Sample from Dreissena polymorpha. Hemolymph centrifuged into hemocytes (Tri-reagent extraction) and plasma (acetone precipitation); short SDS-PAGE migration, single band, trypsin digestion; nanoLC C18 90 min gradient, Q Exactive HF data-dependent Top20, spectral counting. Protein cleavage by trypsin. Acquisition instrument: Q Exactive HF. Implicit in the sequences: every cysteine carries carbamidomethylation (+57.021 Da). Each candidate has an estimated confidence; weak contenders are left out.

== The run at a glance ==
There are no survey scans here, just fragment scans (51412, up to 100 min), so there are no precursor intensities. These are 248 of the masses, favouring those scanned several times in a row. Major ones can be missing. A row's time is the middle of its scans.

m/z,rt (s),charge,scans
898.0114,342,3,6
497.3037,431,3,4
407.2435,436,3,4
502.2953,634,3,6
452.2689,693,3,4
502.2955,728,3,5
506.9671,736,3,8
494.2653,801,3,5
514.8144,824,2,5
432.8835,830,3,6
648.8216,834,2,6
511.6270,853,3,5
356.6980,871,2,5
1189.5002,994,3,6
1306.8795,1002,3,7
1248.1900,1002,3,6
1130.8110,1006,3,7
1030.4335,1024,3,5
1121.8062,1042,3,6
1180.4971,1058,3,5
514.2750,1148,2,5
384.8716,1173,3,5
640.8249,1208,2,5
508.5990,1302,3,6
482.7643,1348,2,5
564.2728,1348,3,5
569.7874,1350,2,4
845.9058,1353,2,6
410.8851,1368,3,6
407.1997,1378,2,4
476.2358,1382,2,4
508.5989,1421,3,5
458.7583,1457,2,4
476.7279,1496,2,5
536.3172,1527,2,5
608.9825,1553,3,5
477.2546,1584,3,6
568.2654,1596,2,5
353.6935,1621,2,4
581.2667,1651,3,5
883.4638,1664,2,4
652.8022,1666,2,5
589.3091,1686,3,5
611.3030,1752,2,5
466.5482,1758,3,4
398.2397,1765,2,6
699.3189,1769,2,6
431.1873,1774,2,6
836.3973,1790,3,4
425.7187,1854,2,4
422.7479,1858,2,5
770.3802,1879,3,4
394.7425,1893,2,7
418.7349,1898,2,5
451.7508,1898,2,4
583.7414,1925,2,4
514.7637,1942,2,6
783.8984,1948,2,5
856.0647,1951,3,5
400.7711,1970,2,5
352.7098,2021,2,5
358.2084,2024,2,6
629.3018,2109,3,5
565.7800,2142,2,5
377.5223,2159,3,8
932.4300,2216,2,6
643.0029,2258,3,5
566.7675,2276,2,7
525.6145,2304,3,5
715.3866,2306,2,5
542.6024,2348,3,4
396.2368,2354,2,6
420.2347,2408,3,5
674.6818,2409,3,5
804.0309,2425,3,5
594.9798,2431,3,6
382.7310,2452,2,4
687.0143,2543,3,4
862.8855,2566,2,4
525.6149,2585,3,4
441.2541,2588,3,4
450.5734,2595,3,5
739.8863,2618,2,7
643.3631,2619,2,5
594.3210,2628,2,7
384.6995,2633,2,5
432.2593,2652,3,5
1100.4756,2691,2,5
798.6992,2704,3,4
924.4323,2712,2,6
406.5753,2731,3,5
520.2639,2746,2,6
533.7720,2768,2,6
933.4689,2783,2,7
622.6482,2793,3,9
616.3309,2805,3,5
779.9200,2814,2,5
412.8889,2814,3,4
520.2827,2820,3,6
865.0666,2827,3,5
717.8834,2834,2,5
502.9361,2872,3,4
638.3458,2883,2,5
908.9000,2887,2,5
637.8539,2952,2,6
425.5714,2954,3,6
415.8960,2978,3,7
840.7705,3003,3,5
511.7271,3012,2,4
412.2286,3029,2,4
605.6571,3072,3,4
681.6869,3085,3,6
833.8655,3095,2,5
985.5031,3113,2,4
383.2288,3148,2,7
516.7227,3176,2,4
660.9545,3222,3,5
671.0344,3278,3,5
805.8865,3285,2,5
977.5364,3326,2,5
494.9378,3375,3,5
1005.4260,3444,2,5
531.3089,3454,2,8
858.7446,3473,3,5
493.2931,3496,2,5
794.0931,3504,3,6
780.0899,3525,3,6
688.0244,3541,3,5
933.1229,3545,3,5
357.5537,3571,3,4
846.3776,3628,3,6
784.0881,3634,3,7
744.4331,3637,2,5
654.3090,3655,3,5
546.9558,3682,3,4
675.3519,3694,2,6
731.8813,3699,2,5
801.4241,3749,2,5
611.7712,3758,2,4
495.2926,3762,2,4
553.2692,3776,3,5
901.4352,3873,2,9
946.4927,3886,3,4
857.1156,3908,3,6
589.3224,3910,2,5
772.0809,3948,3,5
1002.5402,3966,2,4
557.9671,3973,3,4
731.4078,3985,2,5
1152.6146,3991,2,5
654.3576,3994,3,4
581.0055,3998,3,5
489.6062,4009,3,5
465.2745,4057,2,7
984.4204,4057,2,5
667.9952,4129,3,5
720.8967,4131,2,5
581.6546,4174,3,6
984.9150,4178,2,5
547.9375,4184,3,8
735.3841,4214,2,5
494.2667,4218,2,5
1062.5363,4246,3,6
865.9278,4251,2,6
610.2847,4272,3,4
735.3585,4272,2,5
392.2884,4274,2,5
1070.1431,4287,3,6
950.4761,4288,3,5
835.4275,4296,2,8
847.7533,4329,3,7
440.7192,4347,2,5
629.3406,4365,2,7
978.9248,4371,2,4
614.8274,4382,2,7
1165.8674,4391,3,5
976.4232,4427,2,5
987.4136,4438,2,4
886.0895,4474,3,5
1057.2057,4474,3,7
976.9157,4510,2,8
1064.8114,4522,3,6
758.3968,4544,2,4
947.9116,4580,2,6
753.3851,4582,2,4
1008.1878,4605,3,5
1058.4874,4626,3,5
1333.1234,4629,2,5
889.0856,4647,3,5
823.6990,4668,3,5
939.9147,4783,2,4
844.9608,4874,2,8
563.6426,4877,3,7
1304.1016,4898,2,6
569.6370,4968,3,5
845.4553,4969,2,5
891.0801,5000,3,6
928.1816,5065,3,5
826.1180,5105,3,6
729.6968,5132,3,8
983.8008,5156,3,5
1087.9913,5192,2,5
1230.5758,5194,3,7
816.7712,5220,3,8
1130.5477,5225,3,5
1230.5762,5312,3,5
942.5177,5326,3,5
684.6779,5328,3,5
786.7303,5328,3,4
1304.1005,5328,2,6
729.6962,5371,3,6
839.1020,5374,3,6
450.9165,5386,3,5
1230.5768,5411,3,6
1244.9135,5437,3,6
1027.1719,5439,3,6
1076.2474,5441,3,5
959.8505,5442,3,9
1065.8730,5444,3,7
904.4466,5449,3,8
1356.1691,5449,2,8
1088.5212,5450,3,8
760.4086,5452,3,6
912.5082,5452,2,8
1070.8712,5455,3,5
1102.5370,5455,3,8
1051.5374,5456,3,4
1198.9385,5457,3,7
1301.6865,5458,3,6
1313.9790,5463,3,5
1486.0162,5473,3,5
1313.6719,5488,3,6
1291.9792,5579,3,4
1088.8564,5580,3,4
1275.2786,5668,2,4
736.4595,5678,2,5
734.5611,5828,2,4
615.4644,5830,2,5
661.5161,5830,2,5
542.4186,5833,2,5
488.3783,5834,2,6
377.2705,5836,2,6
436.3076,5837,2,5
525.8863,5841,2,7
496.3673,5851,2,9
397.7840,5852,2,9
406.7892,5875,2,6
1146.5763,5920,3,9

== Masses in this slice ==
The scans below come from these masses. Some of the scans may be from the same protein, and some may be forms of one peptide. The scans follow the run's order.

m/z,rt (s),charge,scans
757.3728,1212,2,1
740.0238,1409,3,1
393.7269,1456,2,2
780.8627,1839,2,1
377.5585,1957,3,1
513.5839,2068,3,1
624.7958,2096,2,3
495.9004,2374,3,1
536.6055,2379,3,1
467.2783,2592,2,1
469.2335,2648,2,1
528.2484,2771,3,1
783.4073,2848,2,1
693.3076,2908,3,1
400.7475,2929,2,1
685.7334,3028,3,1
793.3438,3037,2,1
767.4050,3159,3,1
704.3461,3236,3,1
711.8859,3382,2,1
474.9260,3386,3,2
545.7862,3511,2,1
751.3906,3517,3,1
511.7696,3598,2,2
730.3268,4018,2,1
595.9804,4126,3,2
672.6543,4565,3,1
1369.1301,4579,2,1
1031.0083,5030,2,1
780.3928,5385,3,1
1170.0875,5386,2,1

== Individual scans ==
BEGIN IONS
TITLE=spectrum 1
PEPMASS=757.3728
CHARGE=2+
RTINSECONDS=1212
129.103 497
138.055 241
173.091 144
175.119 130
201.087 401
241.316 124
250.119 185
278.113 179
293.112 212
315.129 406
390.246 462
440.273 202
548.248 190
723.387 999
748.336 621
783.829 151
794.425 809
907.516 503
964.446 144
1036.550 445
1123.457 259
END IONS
Peptide call: AENYEIAPADRHK
Posterior probability: 0.99
Fragment ions: y1-H2O 129.103, a2 173.091, b2 201.087, NY-CO internal 250.119, NY internal 278.113, YE internal 293.112, b3 315.129, y3 440.273, y6 723.387, y7 794.425, y8 907.516, y9 1036.550

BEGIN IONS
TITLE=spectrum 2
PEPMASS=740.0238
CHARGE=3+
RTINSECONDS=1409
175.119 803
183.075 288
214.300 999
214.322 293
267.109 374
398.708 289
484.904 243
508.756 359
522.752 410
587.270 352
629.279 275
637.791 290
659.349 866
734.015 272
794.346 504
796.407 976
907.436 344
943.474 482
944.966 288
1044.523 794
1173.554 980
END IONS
Peptide call: AQEHGRDLHETFHNQLER picked at isotope +1
Posterior probability: 0.99
Fragment ions: y1 175.119, b2-NH3 183.075, EH internal 267.109, y6 2+ 398.708, b9 2+ 522.752, b10 2+ 587.270, b11-NH3 2+ 629.279, b11 2+ 637.791, y5 659.349, precursor-NH3 3+ 734.015, b7 794.346, y6 796.407, b8 907.436, y7 943.474, y15 2+ 944.966, y8 1044.523, b10 1173.554

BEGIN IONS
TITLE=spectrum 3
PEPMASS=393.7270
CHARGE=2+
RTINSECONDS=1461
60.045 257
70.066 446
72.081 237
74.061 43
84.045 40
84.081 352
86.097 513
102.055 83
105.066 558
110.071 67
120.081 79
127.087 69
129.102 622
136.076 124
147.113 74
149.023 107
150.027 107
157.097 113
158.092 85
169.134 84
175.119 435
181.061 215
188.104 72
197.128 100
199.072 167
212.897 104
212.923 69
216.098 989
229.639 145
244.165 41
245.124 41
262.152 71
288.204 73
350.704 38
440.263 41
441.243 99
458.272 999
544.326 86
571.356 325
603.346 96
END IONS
Peptide call: SQLPVSR
Posterior probability: 0.95
Fragment ions: a1 60.045, P immonium 70.066, V immonium 72.081, Q-NH3 immonium 84.045, L/I immonium 86.097, y1-NH3 158.092, PV-CO internal 169.134, y1 175.119, a2 188.104, PV internal 197.128, b2-NH3 199.072, b2 216.098, y4 2+ 229.639, y2-NH3 245.124, y2 262.152, y4-H2O 440.263, y4-NH3 441.243, y4 458.272, y5 571.356

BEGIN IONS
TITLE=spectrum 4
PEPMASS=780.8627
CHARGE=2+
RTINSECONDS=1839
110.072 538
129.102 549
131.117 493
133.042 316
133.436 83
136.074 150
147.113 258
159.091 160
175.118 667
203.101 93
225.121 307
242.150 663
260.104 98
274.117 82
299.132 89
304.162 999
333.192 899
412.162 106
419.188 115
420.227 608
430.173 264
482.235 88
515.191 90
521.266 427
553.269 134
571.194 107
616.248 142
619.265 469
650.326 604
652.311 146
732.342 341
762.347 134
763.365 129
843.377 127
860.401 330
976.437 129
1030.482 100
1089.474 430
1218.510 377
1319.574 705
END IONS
Peptide call: LQTENDQIAEDER
Posterior probability: 0.99
Fragment ions: y1 175.118, b2-NH3 225.121, b2 242.150, y2 304.162, y3 419.188, y5 619.265, y6 732.342, y7-NH3 843.377, y7 860.401, y9 1089.474, y10 1218.510, y11 1319.574

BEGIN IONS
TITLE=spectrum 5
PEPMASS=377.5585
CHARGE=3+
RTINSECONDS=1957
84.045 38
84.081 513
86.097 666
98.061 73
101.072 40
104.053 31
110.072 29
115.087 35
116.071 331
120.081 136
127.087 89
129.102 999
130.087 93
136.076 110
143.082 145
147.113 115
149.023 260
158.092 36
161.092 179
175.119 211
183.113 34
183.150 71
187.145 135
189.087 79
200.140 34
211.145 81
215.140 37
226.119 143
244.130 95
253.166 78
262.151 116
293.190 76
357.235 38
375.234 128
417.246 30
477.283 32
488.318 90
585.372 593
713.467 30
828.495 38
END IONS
Peptide call: STLDKPLISR picked at isotope +1
Posterior probability: 0.99
Fragment ions: K-NH3 immonium 84.081, L/I immonium 86.097, y1-NH3 158.092, a2 161.092, y1 175.119, b2 189.087, y2 262.151, y5 2+ 293.190, y6 2+ 357.235, y3 375.234, y4 488.318, y5 585.372, y6 713.467, y7 828.495

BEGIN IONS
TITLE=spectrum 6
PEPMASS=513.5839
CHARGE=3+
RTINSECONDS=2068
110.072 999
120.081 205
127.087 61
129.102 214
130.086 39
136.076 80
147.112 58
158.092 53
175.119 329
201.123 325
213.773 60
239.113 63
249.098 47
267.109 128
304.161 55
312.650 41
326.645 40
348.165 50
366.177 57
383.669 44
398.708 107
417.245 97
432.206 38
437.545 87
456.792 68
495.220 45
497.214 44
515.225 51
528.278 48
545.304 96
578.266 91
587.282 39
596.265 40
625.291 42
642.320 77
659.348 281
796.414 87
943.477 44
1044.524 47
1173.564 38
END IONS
Peptide call: DLHETFHNQLER
Posterior probability: 0.99
Fragment ions: H immonium 110.072, F immonium 120.081, y1-NH3 158.092, y1 175.119, a2 201.123, HE-CO internal 239.113, HE-H2O internal 249.098, HE internal 267.109, y2 304.161, b3-H2O 348.165, b3 366.177, y6 2+ 398.708, y3 417.245, y10 3+ 437.545, b4 495.220, HETF internal 515.225, y4-NH3 528.278, y4 545.304, y9 2+ 587.282, b5 596.265, y5-NH3 642.320, y5 659.348, y6 796.414, y7 943.477, y8 1044.524, y9 1173.564

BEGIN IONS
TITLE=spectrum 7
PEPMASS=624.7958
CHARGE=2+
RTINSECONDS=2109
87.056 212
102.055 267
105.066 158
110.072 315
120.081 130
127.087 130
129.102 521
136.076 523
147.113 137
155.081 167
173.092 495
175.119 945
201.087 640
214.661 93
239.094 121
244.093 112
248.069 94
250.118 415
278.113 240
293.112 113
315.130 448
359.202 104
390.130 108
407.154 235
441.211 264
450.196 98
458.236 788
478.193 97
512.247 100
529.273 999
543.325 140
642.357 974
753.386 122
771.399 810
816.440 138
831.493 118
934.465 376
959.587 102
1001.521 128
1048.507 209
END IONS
Compared with scan 1, this peptide measures about 265.15 Da lighter. Shared peaks include that scan's b2 and b3. Moved by the same mass: that scan's y3 to 175.119 (y1 here), y6 to 458.236 (y4 here), y7 to 529.273 (y5 here), y8 to 642.357 (y6 here), y9 to 771.399 (y7 here).
Peptide call: AENYEIAPADR
Posterior probability: 0.99
Fragment ions: N immonium 87.056, E immonium 102.055, Y immonium 136.076, a2 173.092, y1 175.119, b2 201.087, EN internal 244.093, NY-CO internal 250.118, NY internal 278.113, YE internal 293.112, b3 315.130, ENY internal 407.154, y4-NH3 441.211, a4 450.196, y4 458.236, b4 478.193, y5-NH3 512.247, y5 529.273, y6 642.357, y7-H2O 753.386, y7 771.399, y8 934.465, y9 1048.507
Looks chimeric with: SCGQCIAISPR, 2+, precursor 624.79. Ions: b2 248.069, y3 359.202, y5 543.325, y7 816.440, y9 1001.521

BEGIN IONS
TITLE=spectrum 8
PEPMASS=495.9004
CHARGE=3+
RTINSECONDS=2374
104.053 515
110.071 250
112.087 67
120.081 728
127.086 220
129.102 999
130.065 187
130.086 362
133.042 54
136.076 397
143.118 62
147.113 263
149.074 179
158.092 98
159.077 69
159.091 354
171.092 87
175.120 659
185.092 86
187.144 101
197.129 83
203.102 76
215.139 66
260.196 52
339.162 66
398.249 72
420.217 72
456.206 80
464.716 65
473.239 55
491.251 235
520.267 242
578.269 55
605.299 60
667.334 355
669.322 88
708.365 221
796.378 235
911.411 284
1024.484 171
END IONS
Peptide call: MQTTLDEFGCKR
Posterior probability: 0.99
Fragment ions: M immonium 104.053, R-NH3 immonium 112.087, F immonium 120.081, C(cam) immonium 133.042, y1-NH3 158.092, y1 175.120, TT-H2O internal 185.092, TL-CO internal 187.144, TL-H2O internal 197.129, TT internal 203.102, TL internal 215.139, y7 2+ 456.206, y4 520.267, y5 667.334, y6 796.378, y7 911.411, y8 1024.484

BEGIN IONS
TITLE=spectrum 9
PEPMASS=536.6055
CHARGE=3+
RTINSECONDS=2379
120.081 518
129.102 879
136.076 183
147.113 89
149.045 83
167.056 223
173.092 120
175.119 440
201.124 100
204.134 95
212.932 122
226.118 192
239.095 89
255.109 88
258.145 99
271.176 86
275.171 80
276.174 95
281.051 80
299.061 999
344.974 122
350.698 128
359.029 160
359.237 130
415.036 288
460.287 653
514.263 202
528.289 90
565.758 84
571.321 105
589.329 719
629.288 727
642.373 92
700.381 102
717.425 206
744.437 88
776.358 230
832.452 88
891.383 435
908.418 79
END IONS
Peptide call: DREIDFDKETAIR
Posterior probability: 0.99
Fragment ions: F immonium 120.081, TA internal 173.092, y1 175.119, b2-NH3 255.109, KE internal 258.145, y2-NH3 271.176, y3 359.237, y4 460.287, b4 514.263, b9-H2O 2+ 565.758, y5-H2O 571.321, y5 589.329, b5 629.288, y6 717.425, b6 776.358, y7 832.452, b7 891.383

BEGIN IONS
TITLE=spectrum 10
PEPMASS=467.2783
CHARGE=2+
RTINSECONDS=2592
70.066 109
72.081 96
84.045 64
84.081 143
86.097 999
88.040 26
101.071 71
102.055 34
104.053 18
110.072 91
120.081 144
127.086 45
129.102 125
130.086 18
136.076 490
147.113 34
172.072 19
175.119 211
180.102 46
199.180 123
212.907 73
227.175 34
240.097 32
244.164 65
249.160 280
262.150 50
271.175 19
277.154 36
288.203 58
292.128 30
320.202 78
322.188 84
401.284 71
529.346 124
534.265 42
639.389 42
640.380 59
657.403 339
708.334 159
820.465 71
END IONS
Peptide call: LYQQILR
Posterior probability: 0.99
Fragment ions: Q-NH3 immonium 84.045, L/I immonium 86.097, Q immonium 101.071, Y immonium 136.076, y1 175.119, IL-CO internal 199.180, IL internal 227.175, a2 249.160, y2-NH3 271.175, b2 277.154, y2 288.203, YQ internal 292.128, y3 401.284, y4 529.346, y5-NH3 640.380, y5 657.403, y6 820.465

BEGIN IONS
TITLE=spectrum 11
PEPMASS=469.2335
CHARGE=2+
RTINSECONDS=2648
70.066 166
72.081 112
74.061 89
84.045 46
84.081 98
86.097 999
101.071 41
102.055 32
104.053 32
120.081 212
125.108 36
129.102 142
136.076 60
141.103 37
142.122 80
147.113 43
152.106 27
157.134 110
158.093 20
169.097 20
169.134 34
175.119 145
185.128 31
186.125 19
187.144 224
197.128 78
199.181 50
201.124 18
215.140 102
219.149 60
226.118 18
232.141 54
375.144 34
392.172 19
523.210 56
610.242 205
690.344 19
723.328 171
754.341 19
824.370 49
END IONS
Peptide call: LTLSMCGR
Posterior probability: 0.99
Fragment ions: T immonium 74.061, L/I immonium 86.097, M immonium 104.053, y1-NH3 158.093, y1 175.119, a2 187.144, b2-H2O 197.128, LS internal 201.124, b2 215.140, y2 232.141, y3-NH3 375.144, y3 392.172, y4 523.210, y5 610.242, y6 723.328, y7 824.370

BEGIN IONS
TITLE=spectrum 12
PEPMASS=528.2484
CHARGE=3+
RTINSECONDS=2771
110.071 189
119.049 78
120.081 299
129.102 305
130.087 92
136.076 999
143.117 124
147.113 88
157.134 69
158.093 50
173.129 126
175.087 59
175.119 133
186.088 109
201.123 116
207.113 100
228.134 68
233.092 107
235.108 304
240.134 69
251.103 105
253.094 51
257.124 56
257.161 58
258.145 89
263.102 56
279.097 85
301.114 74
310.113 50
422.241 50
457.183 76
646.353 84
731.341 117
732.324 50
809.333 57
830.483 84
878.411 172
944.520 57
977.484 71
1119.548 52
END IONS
Peptide call: YDGQAAVFGHDFQK
Posterior probability: 0.99
Fragment ions: H immonium 110.071, F immonium 120.081, y1-H2O 129.102, y1-NH3 130.087, Y immonium 136.076, y1 147.113, GQ-CO internal 158.093, GQ internal 186.088, DF-CO internal 235.108, a2 251.103, HD internal 253.094, GQA internal 257.124, y2-H2O 257.161, y2-NH3 258.145, DF internal 263.102, b2 279.097, DGQ internal 301.114, GHD internal 310.113, y3 422.241, FGHD internal 457.183, y6 731.341, y7 878.411, y8 977.484, y10 1119.548

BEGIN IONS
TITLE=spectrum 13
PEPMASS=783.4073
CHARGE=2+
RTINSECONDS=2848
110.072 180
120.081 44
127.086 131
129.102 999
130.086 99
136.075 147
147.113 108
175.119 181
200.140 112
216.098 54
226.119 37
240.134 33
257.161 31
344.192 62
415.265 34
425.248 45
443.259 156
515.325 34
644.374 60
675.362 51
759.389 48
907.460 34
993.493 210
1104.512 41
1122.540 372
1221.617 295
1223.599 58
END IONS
Peptide call: SGAKVESFDENLIR picked at isotope +1
Posterior probability: 0.99
Fragment ions: F immonium 120.081, y1 175.119, AK internal 200.140, b3 216.098, GAK internal 257.161, b4 344.192, a5 415.265, b5-H2O 425.248, b5 443.259, y4 515.325, y5 644.374, y11 2+ 675.362, y6 759.389, y8 993.493, y9-H2O 1104.512, y9 1122.540, y10 1221.617

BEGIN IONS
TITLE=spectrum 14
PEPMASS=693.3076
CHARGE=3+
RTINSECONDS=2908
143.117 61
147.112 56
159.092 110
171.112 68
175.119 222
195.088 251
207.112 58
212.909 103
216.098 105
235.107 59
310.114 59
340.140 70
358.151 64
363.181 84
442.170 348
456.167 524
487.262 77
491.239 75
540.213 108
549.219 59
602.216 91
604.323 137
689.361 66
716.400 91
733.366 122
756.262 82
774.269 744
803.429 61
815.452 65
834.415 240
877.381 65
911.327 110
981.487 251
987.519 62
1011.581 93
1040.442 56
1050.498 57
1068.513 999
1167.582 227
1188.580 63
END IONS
Peptide call: HGYEDGDHVSFTEIQGMR
Posterior probability: 0.99
Fragment ions: y1 175.119, b2 195.088, SF-CO internal 207.112, SF internal 235.107, GDH internal 310.114, b3-H2O 340.140, b3 358.151, y3 363.181, b8 2+ 456.167, y4 491.239, b10-H2O 2+ 540.213, b10 2+ 549.219, b5 602.216, y5 604.323, y6 733.366, b7-H2O 756.262, b7 774.269, y7 834.415, b8 911.327, y8 981.487, y9-H2O 1050.498, y9 1068.513, y10 1167.582

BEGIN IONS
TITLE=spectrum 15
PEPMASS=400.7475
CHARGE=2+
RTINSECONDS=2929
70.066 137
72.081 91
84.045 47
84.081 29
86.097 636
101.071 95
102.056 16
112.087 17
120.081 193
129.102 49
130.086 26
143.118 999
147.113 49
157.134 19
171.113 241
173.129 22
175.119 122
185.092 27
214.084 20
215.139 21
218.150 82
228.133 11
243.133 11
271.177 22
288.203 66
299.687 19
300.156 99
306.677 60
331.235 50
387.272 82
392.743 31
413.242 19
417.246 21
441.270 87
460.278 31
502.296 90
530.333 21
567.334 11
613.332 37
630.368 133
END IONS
Peptide call: GLGLEIAK
Posterior probability: 0.60
Not ruled out: GLGIEIAK, 0.25
These differ only by I and L, which have the same mass.
Fragment ions (best match): E-H2O immonium 84.045, K-NH3 immonium 84.081, L/I immonium 86.097, E immonium 102.056, y1-H2O 129.102, y1-NH3 130.086, a2 143.118, y1 147.113, b2 171.113, LE-CO internal 215.139, y2 218.150, b3 228.133, LE internal 243.133, GLE internal 300.156, y3 331.235, LGLE internal 413.242, y4 460.278

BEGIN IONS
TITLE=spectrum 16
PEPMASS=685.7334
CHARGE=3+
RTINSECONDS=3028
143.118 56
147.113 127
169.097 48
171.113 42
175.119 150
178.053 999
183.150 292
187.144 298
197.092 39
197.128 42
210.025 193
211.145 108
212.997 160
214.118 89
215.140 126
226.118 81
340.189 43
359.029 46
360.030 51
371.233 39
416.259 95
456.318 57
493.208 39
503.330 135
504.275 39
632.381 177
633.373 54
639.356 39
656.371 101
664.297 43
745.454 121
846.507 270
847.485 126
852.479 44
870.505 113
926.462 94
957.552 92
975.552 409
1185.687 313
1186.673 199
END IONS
Peptide call: TLKLQGTQPIETLETVRK
Posterior probability: 0.99
Fragment ions: y1 147.113, PI-CO internal 183.150, a2 187.144, b2-H2O 197.128, PI internal 211.145, b2 215.140, QP internal 226.118, PIE internal 340.189, b4 456.318, y4 503.330, y6 745.454, y7 846.507, b8 870.505, y8 975.552, y10 1185.687

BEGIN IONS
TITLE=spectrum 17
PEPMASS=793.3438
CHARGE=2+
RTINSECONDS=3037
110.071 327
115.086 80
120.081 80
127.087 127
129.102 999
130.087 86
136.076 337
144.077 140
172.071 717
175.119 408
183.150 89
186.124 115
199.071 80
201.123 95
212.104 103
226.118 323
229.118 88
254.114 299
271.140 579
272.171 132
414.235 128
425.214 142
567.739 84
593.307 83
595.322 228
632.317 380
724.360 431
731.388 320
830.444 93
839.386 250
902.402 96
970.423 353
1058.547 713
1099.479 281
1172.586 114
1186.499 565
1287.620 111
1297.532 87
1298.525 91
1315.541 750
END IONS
Peptide call: NGVESEMDEGLYSR
Posterior probability: 0.99
Fragment ions: Y immonium 136.076, a2 144.077, b2 172.071, y1 175.119, VE-CO internal 201.123, VE internal 229.118, b3-NH3 254.114, b3 271.140, y3 425.214, y5 595.322, y6 724.360, y7 839.386, y8 970.423, y9 1099.479, y10 1186.499, y11-H2O 1297.532, y11-NH3 1298.525, y11 1315.541

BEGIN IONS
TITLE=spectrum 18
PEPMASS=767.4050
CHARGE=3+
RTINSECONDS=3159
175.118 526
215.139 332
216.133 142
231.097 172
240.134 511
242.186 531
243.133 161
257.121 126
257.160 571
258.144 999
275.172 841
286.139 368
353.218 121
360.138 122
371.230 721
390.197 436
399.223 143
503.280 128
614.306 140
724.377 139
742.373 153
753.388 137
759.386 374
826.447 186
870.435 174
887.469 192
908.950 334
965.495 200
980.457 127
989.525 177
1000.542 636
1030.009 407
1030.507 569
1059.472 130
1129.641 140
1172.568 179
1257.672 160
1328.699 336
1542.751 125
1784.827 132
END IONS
Peptide call: IKELTEEEAEKLQQQLDQK
Posterior probability: 0.99
Fragment ions: LT internal 215.139, TE internal 231.097, b2 242.186, EL internal 243.133, y2-H2O 257.160, y2-NH3 258.144, y2 275.172, b3-H2O 353.218, TEE internal 360.138, b3 371.230, y3 390.197, y4 503.280, y5-NH3 614.306, y6-NH3 742.373, y6 759.386, b14-H2O 2+ 826.447, y7-NH3 870.435, y7 887.469, y15 2+ 908.950, y16 2+ 965.495, y8 1000.542, y17 2+ 1030.009, y17 2+ iso1 1030.507, b10 1172.568, y10 1257.672, y11 1328.699

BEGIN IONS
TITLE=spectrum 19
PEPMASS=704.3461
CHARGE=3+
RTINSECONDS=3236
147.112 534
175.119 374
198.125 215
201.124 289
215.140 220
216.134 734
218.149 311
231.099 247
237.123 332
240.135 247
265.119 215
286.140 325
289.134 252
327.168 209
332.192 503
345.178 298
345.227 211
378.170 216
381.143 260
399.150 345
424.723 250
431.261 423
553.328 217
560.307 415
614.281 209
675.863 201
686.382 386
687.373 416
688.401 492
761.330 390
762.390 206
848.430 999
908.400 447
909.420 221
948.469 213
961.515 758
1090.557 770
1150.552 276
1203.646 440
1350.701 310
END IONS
Peptide call: SKEDATEFLEICKEVNAK
Posterior probability: 0.99
Fragment ions: y1 147.112, b2-H2O 198.125, y2-NH3 201.124, b2 216.134, y2 218.149, TE internal 231.099, CK internal 289.134, b3-H2O 327.168, y3 332.192, b3 345.178, y7 2+ 424.723, y4 431.261, y5 560.307, b6-H2O 614.281, y11 2+ 675.863, y6 688.401, b7 761.330, y7 848.430, b8 908.400, y16 2+ 948.469, y8 961.515, y9 1090.557, y10 1203.646, y11 1350.701

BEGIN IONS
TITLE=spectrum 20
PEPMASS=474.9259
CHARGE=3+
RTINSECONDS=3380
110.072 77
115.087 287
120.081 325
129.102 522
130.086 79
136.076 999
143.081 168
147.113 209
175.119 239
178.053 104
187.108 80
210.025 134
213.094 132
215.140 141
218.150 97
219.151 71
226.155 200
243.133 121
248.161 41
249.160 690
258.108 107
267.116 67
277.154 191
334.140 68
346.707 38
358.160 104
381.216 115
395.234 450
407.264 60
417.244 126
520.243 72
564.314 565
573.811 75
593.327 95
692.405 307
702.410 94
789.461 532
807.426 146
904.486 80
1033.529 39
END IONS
Peptide call: LYLEDPKFIER
Posterior probability: 0.99
Fragment ions: F immonium 120.081, Y immonium 136.076, y1 175.119, LE-CO internal 215.140, PK internal 226.155, LE internal 243.133, a2 249.160, b2 277.154, y5 2+ 346.707, LED internal 358.160, y6 2+ 395.234, y3 417.244, y4 564.314, y9 2+ 573.811, y5 692.405, y6 789.461, y7 904.486, y8 1033.529

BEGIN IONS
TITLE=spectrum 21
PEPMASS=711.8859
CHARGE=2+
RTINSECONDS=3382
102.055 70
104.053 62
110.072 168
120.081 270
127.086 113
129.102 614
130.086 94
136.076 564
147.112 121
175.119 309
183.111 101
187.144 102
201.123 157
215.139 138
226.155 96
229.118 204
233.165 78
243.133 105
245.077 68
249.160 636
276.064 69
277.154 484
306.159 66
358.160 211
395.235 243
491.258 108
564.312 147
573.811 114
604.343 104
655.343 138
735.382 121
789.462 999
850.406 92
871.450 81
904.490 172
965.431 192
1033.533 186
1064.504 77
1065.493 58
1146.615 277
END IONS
Same neutral mass as scan 20, in a different charge state and at about the same time. Shared peaks include scan 20's b2, y1, y4, y6, y6 2+, y7, y8 and y9 2+.
Peptide call: LYLEDPKFIER
Posterior probability: 0.99
Fragment ions: E immonium 102.055, F immonium 120.081, Y immonium 136.076, y1 175.119, LE-CO internal 215.139, PK internal 226.155, LE internal 243.133, ED internal 245.077, a2 249.160, b2 277.154, y6 2+ 395.235, y4 564.312, y9 2+ 573.811, y10 2+ 655.343, y6 789.462, y7 904.490, y8 1033.533, y9 1146.615
Looks chimeric with: IDEVDDMLTTNR, 2+, precursor 711.33. Ions: b2 229.118, b3 358.160, y4 491.258, y5 604.343, y6 735.382, y7 850.406, y8 965.431, y9 1064.504

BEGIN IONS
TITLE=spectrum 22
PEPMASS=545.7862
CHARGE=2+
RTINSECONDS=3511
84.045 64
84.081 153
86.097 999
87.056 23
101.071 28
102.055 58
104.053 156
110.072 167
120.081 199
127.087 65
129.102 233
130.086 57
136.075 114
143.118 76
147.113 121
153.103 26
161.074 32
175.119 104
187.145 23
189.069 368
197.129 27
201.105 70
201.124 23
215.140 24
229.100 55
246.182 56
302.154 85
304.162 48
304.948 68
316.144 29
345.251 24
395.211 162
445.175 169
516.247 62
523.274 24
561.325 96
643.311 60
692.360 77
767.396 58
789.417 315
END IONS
Peptide call: MGLPMSEVVK
Posterior probability: 0.99
Fragment ions: E-H2O immonium 84.045, K-NH3 immonium 84.081, L/I immonium 86.097, E immonium 102.055, M immonium 104.053, y1-H2O 129.102, y1-NH3 130.086, y1 147.113, a2 161.074, b2 189.069, PM-CO internal 201.105, PM internal 229.100, y2 246.182, b3 302.154, y3 345.251, y7 2+ 395.211, PMSE internal 445.175, y5 561.325, PMSEVV internal 643.311, y6 692.360, y7 789.417

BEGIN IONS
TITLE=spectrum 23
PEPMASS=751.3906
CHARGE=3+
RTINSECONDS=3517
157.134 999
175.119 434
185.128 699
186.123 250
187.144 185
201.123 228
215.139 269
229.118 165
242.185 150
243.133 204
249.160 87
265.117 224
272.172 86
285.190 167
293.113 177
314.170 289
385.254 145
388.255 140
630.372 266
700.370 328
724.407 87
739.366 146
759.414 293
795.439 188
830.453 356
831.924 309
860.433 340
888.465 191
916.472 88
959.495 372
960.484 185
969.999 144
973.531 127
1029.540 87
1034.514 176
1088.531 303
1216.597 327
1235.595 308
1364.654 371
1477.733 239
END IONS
Peptide call: ALEYIGKLEFEEAENNVKR
Posterior probability: 0.99
Fragment ions: a2 157.134, y1 175.119, b2 185.128, GK internal 186.123, LE-CO internal 215.139, KL internal 242.185, LE internal 243.133, EY-CO internal 265.117, EY internal 293.113, b3 314.170, y3-NH3 385.254, y5 630.372, y12 2+ 739.366, y6 759.414, y7 830.453, y14 2+ 831.924, y15 2+ 888.465, y8 959.495, y16 2+ 969.999, y17 2+ 1034.514, y9 1088.531, y10 1235.595, y11 1364.654, y12 1477.733

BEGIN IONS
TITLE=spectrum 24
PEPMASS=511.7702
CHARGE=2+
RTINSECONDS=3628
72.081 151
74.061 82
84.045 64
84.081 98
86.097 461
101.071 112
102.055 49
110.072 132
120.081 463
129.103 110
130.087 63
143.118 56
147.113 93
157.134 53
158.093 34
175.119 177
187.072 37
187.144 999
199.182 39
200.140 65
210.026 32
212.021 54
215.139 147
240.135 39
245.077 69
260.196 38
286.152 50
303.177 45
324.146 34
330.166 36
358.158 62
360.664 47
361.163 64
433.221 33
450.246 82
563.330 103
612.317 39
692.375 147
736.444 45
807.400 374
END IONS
Peptide call: TLDELFQR picked at isotope +1
Posterior probability: 0.90
Fragment ions: a1 74.061, E-H2O immonium 84.045, L/I immonium 86.097, Q immonium 101.071, E immonium 102.055, F immonium 120.081, y1-NH3 158.093, y1 175.119, a2 187.144, b2 215.139, DE internal 245.077, y2-NH3 286.152, y2 303.177, b3 330.166, LDE internal 358.158, y3-NH3 433.221, y3 450.246, y4 563.330, y5 692.375, y6 807.400

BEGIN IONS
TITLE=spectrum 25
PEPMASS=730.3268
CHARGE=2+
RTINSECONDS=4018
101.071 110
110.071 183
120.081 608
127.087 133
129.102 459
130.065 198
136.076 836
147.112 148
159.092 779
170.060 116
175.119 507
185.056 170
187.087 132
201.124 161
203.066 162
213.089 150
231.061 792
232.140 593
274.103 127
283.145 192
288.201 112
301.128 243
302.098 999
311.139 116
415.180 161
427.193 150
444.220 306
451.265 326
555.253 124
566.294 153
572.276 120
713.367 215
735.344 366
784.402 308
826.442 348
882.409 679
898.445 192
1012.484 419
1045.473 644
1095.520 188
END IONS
Peptide call: DDALYFYQPDGR
Posterior probability: 0.99
Fragment ions: Q immonium 101.071, F immonium 120.081, Y immonium 136.076, y1 175.119, a2 203.066, b2 231.061, y2 232.140, a3 274.103, YF-CO internal 283.145, b3 302.098, YF internal 311.139, b4 415.180, y4-NH3 427.193, y4 444.220, y5-NH3 555.253, y5 572.276, y6 735.344, y7 882.409, y8 1045.473

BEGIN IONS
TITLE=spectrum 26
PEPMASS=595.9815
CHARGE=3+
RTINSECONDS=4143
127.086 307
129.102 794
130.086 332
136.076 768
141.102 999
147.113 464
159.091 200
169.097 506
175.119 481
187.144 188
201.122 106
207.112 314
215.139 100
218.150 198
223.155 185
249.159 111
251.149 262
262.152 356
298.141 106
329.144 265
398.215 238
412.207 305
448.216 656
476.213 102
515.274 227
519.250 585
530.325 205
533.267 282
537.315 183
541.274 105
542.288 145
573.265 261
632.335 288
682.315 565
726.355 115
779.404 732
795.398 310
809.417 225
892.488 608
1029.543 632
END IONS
Peptide call: APAEQFIHIFVNNSAK
Posterior probability: 0.99
Fragment ions: y1-H2O 129.102, y1-NH3 130.086, a2 141.102, y1 147.113, b2 169.097, y2-NH3 201.122, y2 218.150, IH-CO internal 223.155, IH internal 251.149, PAE internal 298.141, AEQ internal 329.144, FIH internal 398.215, AEQF internal 476.213, y9 2+ 515.274, y5 533.267, PAEQF internal 573.265, y6 632.335, y7 779.404, y14 2+ 809.417, y8 892.488, y9 1029.543

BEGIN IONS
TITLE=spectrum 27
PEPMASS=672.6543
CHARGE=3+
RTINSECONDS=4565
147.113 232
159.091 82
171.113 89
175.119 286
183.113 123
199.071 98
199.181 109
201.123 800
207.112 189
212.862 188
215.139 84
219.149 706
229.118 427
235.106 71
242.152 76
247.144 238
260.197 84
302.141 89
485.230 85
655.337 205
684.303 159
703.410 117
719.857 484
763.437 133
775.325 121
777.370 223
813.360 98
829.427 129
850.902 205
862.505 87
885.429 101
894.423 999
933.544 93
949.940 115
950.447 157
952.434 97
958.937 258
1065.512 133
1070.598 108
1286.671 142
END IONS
Peptide call: VESFDENLIREFSMGSR
Posterior probability: 0.99
Fragment ions: y1 175.119, a2 201.123, SF-CO internal 207.112, b2 229.118, SF internal 235.106, y3-NH3 302.141, y8 2+ 485.230, y11 2+ 655.337, y6 684.303, y12 2+ 719.857, y13 2+ 777.370, y7 813.360, y14 2+ 850.902, y15-H2O 2+ 885.429, y15 2+ 894.423, y16-H2O 2+ 949.940, y16-H2O 2+ iso1 950.447, y8-NH3 952.434, y16 2+ 958.937, y9-NH3 1065.512

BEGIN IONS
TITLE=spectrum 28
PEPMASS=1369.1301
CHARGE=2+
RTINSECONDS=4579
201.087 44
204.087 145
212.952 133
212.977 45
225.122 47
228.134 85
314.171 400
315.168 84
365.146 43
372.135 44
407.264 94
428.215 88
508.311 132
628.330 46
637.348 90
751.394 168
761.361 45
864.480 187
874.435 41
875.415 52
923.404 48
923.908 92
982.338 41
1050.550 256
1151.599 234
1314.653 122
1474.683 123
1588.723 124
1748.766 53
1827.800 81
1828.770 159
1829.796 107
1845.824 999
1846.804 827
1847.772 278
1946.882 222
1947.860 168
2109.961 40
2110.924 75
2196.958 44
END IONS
Peptide call: LAELNSYTPCNCYTGELNETFLK
Posterior probability: 0.99
Fragment ions: AE internal 201.087, LN internal 228.134, b3 314.171, LNS internal 315.168, NSY internal 365.146, PCN internal 372.135, y3 407.264, AELN internal 428.215, y4 508.311, b6 628.330, y5 637.348, y6 751.394, y7 864.480, b8-H2O 874.435, b8-NH3 875.415, y15 2+ 923.404, y15 2+ iso1 923.908, y9 1050.550, y10 1151.599, y11 1314.653, y12 1474.683, y13 1588.723, y14 1748.766, y15-H2O 1827.800, y15-NH3 1828.770, y15 1845.824, y16 1946.882, y17 2109.961, y18 2196.958

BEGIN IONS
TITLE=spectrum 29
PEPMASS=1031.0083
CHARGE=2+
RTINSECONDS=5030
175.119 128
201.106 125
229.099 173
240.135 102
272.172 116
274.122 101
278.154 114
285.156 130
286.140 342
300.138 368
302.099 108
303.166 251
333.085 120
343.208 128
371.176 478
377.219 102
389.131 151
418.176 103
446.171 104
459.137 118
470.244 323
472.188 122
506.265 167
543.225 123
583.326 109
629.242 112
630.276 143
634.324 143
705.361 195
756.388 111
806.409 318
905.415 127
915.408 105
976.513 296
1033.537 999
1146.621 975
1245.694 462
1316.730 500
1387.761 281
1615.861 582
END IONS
Peptide call: GDLCPMAAVIGGITAQEVMK
Posterior probability: 0.99
Fragment ions: PM-CO internal 201.106, PM internal 229.099, LC internal 274.122, y2 278.154, b3 286.140, PMA internal 300.138, LCP internal 371.176, y3 377.219, CPM internal 389.131, a4 418.176, b4 446.171, PMAAV internal 470.244, y4 506.265, b5 543.225, PMAAVI internal 583.326, y5 634.324, y6 705.361, y7 806.409, b9 915.408, y9 976.513, y10 1033.537, y11 1146.621, y12 1245.694, y13 1316.730, y14 1387.761, y16 1615.861

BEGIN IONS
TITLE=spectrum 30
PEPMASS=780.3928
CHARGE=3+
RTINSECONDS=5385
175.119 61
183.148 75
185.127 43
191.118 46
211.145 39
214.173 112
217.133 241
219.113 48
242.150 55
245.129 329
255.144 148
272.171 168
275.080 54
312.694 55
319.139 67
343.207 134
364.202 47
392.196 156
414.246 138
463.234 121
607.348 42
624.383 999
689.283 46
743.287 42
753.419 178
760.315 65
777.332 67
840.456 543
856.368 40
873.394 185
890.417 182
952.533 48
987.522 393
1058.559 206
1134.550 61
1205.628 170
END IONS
Peptide call: NGFCNLALPFFAFSEPIAAPR
Posterior probability: 0.99
Fragment ions: y1 175.119, LP-CO internal 183.148, LA internal 185.127, FA-CO internal 191.118, LP internal 211.145, PF-CO internal 217.133, FA internal 219.113, PF internal 245.129, y2-NH3 255.144, y2 272.171, CN internal 275.080, y6 2+ 312.694, b3 319.139, y3 343.207, PFF internal 392.196, y4 414.246, PFFA internal 463.234, y6-NH3 607.348, y6 624.383, y7 753.419, b7 777.332, y8 840.456, b8-NH3 873.394, b8 890.417, y9 987.522, y10 1058.559, y11 1205.628

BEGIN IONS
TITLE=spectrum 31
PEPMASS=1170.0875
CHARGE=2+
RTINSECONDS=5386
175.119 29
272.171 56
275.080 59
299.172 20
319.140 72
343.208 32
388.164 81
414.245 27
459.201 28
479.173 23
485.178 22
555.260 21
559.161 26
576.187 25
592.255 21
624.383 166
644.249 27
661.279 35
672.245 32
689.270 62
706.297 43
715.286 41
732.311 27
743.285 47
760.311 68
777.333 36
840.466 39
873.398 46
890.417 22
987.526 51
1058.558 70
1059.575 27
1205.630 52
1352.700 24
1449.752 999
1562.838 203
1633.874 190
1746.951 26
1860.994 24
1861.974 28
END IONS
The same neutral mass as scan 30, in a different charge state and at about the same time. The peaks in common include that scan's y1, y2, y3, y4, y6, y9, y10 and y11.
Peptide call: NGFCNLALPFFAFSEPIAAPR
Posterior probability: 0.99
Fragment ions: y1 175.119, y2 272.171, CN internal 275.080, NLA internal 299.172, b3 319.140, y3 343.208, CNL internal 388.164, y4 414.245, CNLA internal 459.201, b4 479.173, b5-NH3 576.187, y6 624.383, b6-NH3 689.270, b6 706.297, b7-NH3 760.311, b7 777.333, b8-NH3 873.398, b8 890.417, y9 987.526, y10 1058.558, y11 1205.630, y12 1352.700, y13 1449.752, y14 1562.838, y15 1633.874, y16 1746.951, y17 1860.994

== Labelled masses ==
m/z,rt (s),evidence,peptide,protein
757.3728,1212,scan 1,AENYEIAPADRHK,E1 ubiquitin-activating enzyme (A0A9D4JP70)
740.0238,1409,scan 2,AQEHGRDLHETFHNQLER picked at isotope +1,Vacuolar protein sorting-associated protein 11 homolog (A0A9D4KLC5)
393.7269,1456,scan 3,SQLPVSR,E1 ubiquitin-activating enzyme (A0A9D4JP70)
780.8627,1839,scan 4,LQTENDQIAEDER,Vacuolar protein sorting-associated protein 11 homolog (A0A9D4KLC5)
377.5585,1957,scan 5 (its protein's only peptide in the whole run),STLDKPLISR picked at isotope +1,SWI/SNF complex subunit SMARCC2 (A0A9D4BH79) (rests on one peptide)
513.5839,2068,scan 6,DLHETFHNQLER,Vacuolar protein sorting-associated protein 11 homolog (A0A9D4KLC5)
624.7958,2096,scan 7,AENYEIAPADR,E1 ubiquitin-activating enzyme (A0A9D4JP70)
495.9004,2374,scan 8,MQTTLDEFGCKR,Vacuolar protein sorting-associated protein 11 homolog (A0A9D4KLC5)
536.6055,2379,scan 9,DREIDFDKETAIR,Vacuolar protein sorting-associated protein 11 homolog (A0A9D4KLC5)
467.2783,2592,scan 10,LYQQILR,Vacuolar protein sorting-associated protein 11 homolog (A0A9D4KLC5)
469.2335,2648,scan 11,LTLSMCGR,Uncharacterized protein (A0A9D4RA48)
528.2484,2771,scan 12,YDGQAAVFGHDFQK,E1 ubiquitin-activating enzyme (A0A9D4JP70)
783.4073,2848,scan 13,SGAKVESFDENLIR picked at isotope +1,E1 ubiquitin-activating enzyme (A0A9D4JP70)
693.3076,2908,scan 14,HGYEDGDHVSFTEIQGMR,E1 ubiquitin-activating enzyme (A0A9D4JP70)
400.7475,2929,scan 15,GLGLEIAK (I or L uncertain),E1 ubiquitin-activating enzyme (A0A9D4JP70)
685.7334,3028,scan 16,TLKLQGTQPIETLETVRK,E1 ubiquitin-activating enzyme (A0A9D4JP70)
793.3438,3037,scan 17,NGVESEMDEGLYSR,E1 ubiquitin-activating enzyme (A0A9D4JP70)
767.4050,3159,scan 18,IKELTEEEAEKLQQQLDQK,Nuclear migration protein nudC (A0A9D4HQI4)
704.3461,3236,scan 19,SKEDATEFLEICKEVNAK,E1 ubiquitin-activating enzyme (A0A9D4JP70)
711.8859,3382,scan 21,LYLEDPKFIER,E1 ubiquitin-activating enzyme (A0A9D4JP70)
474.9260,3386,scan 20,LYLEDPKFIER,E1 ubiquitin-activating enzyme (A0A9D4JP70)
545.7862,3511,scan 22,MGLPMSEVVK,E1 ubiquitin-activating enzyme (A0A9D4JP70)
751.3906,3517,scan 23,ALEYIGKLEFEEAENNVKR,Vacuolar protein sorting-associated protein 11 homolog (A0A9D4KLC5)
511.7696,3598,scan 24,TLDELFQR picked at isotope +1,-
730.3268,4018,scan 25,DDALYFYQPDGR,Vacuolar protein sorting-associated protein 11 homolog (A0A9D4KLC5)
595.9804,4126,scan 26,APAEQFIHIFVNNSAK,Vacuolar protein sorting-associated protein 11 homolog (A0A9D4KLC5)
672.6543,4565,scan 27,VESFDENLIREFSMGSR,E1 ubiquitin-activating enzyme (A0A9D4JP70)
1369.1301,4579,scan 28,LAELNSYTPCNCYTGELNETFLK,E1 ubiquitin-activating enzyme (A0A9D4JP70)
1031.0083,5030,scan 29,GDLCPMAAVIGGITAQEVMK,E1 ubiquitin-activating enzyme (A0A9D4JP70)
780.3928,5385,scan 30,NGFCNLALPFFAFSEPIAAPR,E1 ubiquitin-activating enzyme (A0A9D4JP70)
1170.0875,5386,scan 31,NGFCNLALPFFAFSEPIAAPR,E1 ubiquitin-activating enzyme (A0A9D4JP70)

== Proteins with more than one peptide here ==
- Scans 1, 3, 7, 12, 13, 14, 15, 16, 17, 19, 20, 21, 22, 27, 28, 29, 30 and 31: 16 peptides of E1 ubiquitin-activating enzyme (DPMN_121144, A0A9D4JP70). These scans cover residues 37-50, 75-82, 128-150, 233-250, 337-402, 443-456, 657-685, 865-877, 919-939 and 1000-1009 of its 1047 residues.
- Scans 2, 4, 6, 8, 9, 10, 23, 25 and 26: 9 peptides of Vacuolar protein sorting-associated protein 11 homolog (DPMN_115148, A0A9D4KLC5). These scans cover residues 209-220, 239-250, 464-476, 514-532, 581-596, 681-687, 771-783 and 866-883 of its 920 residues.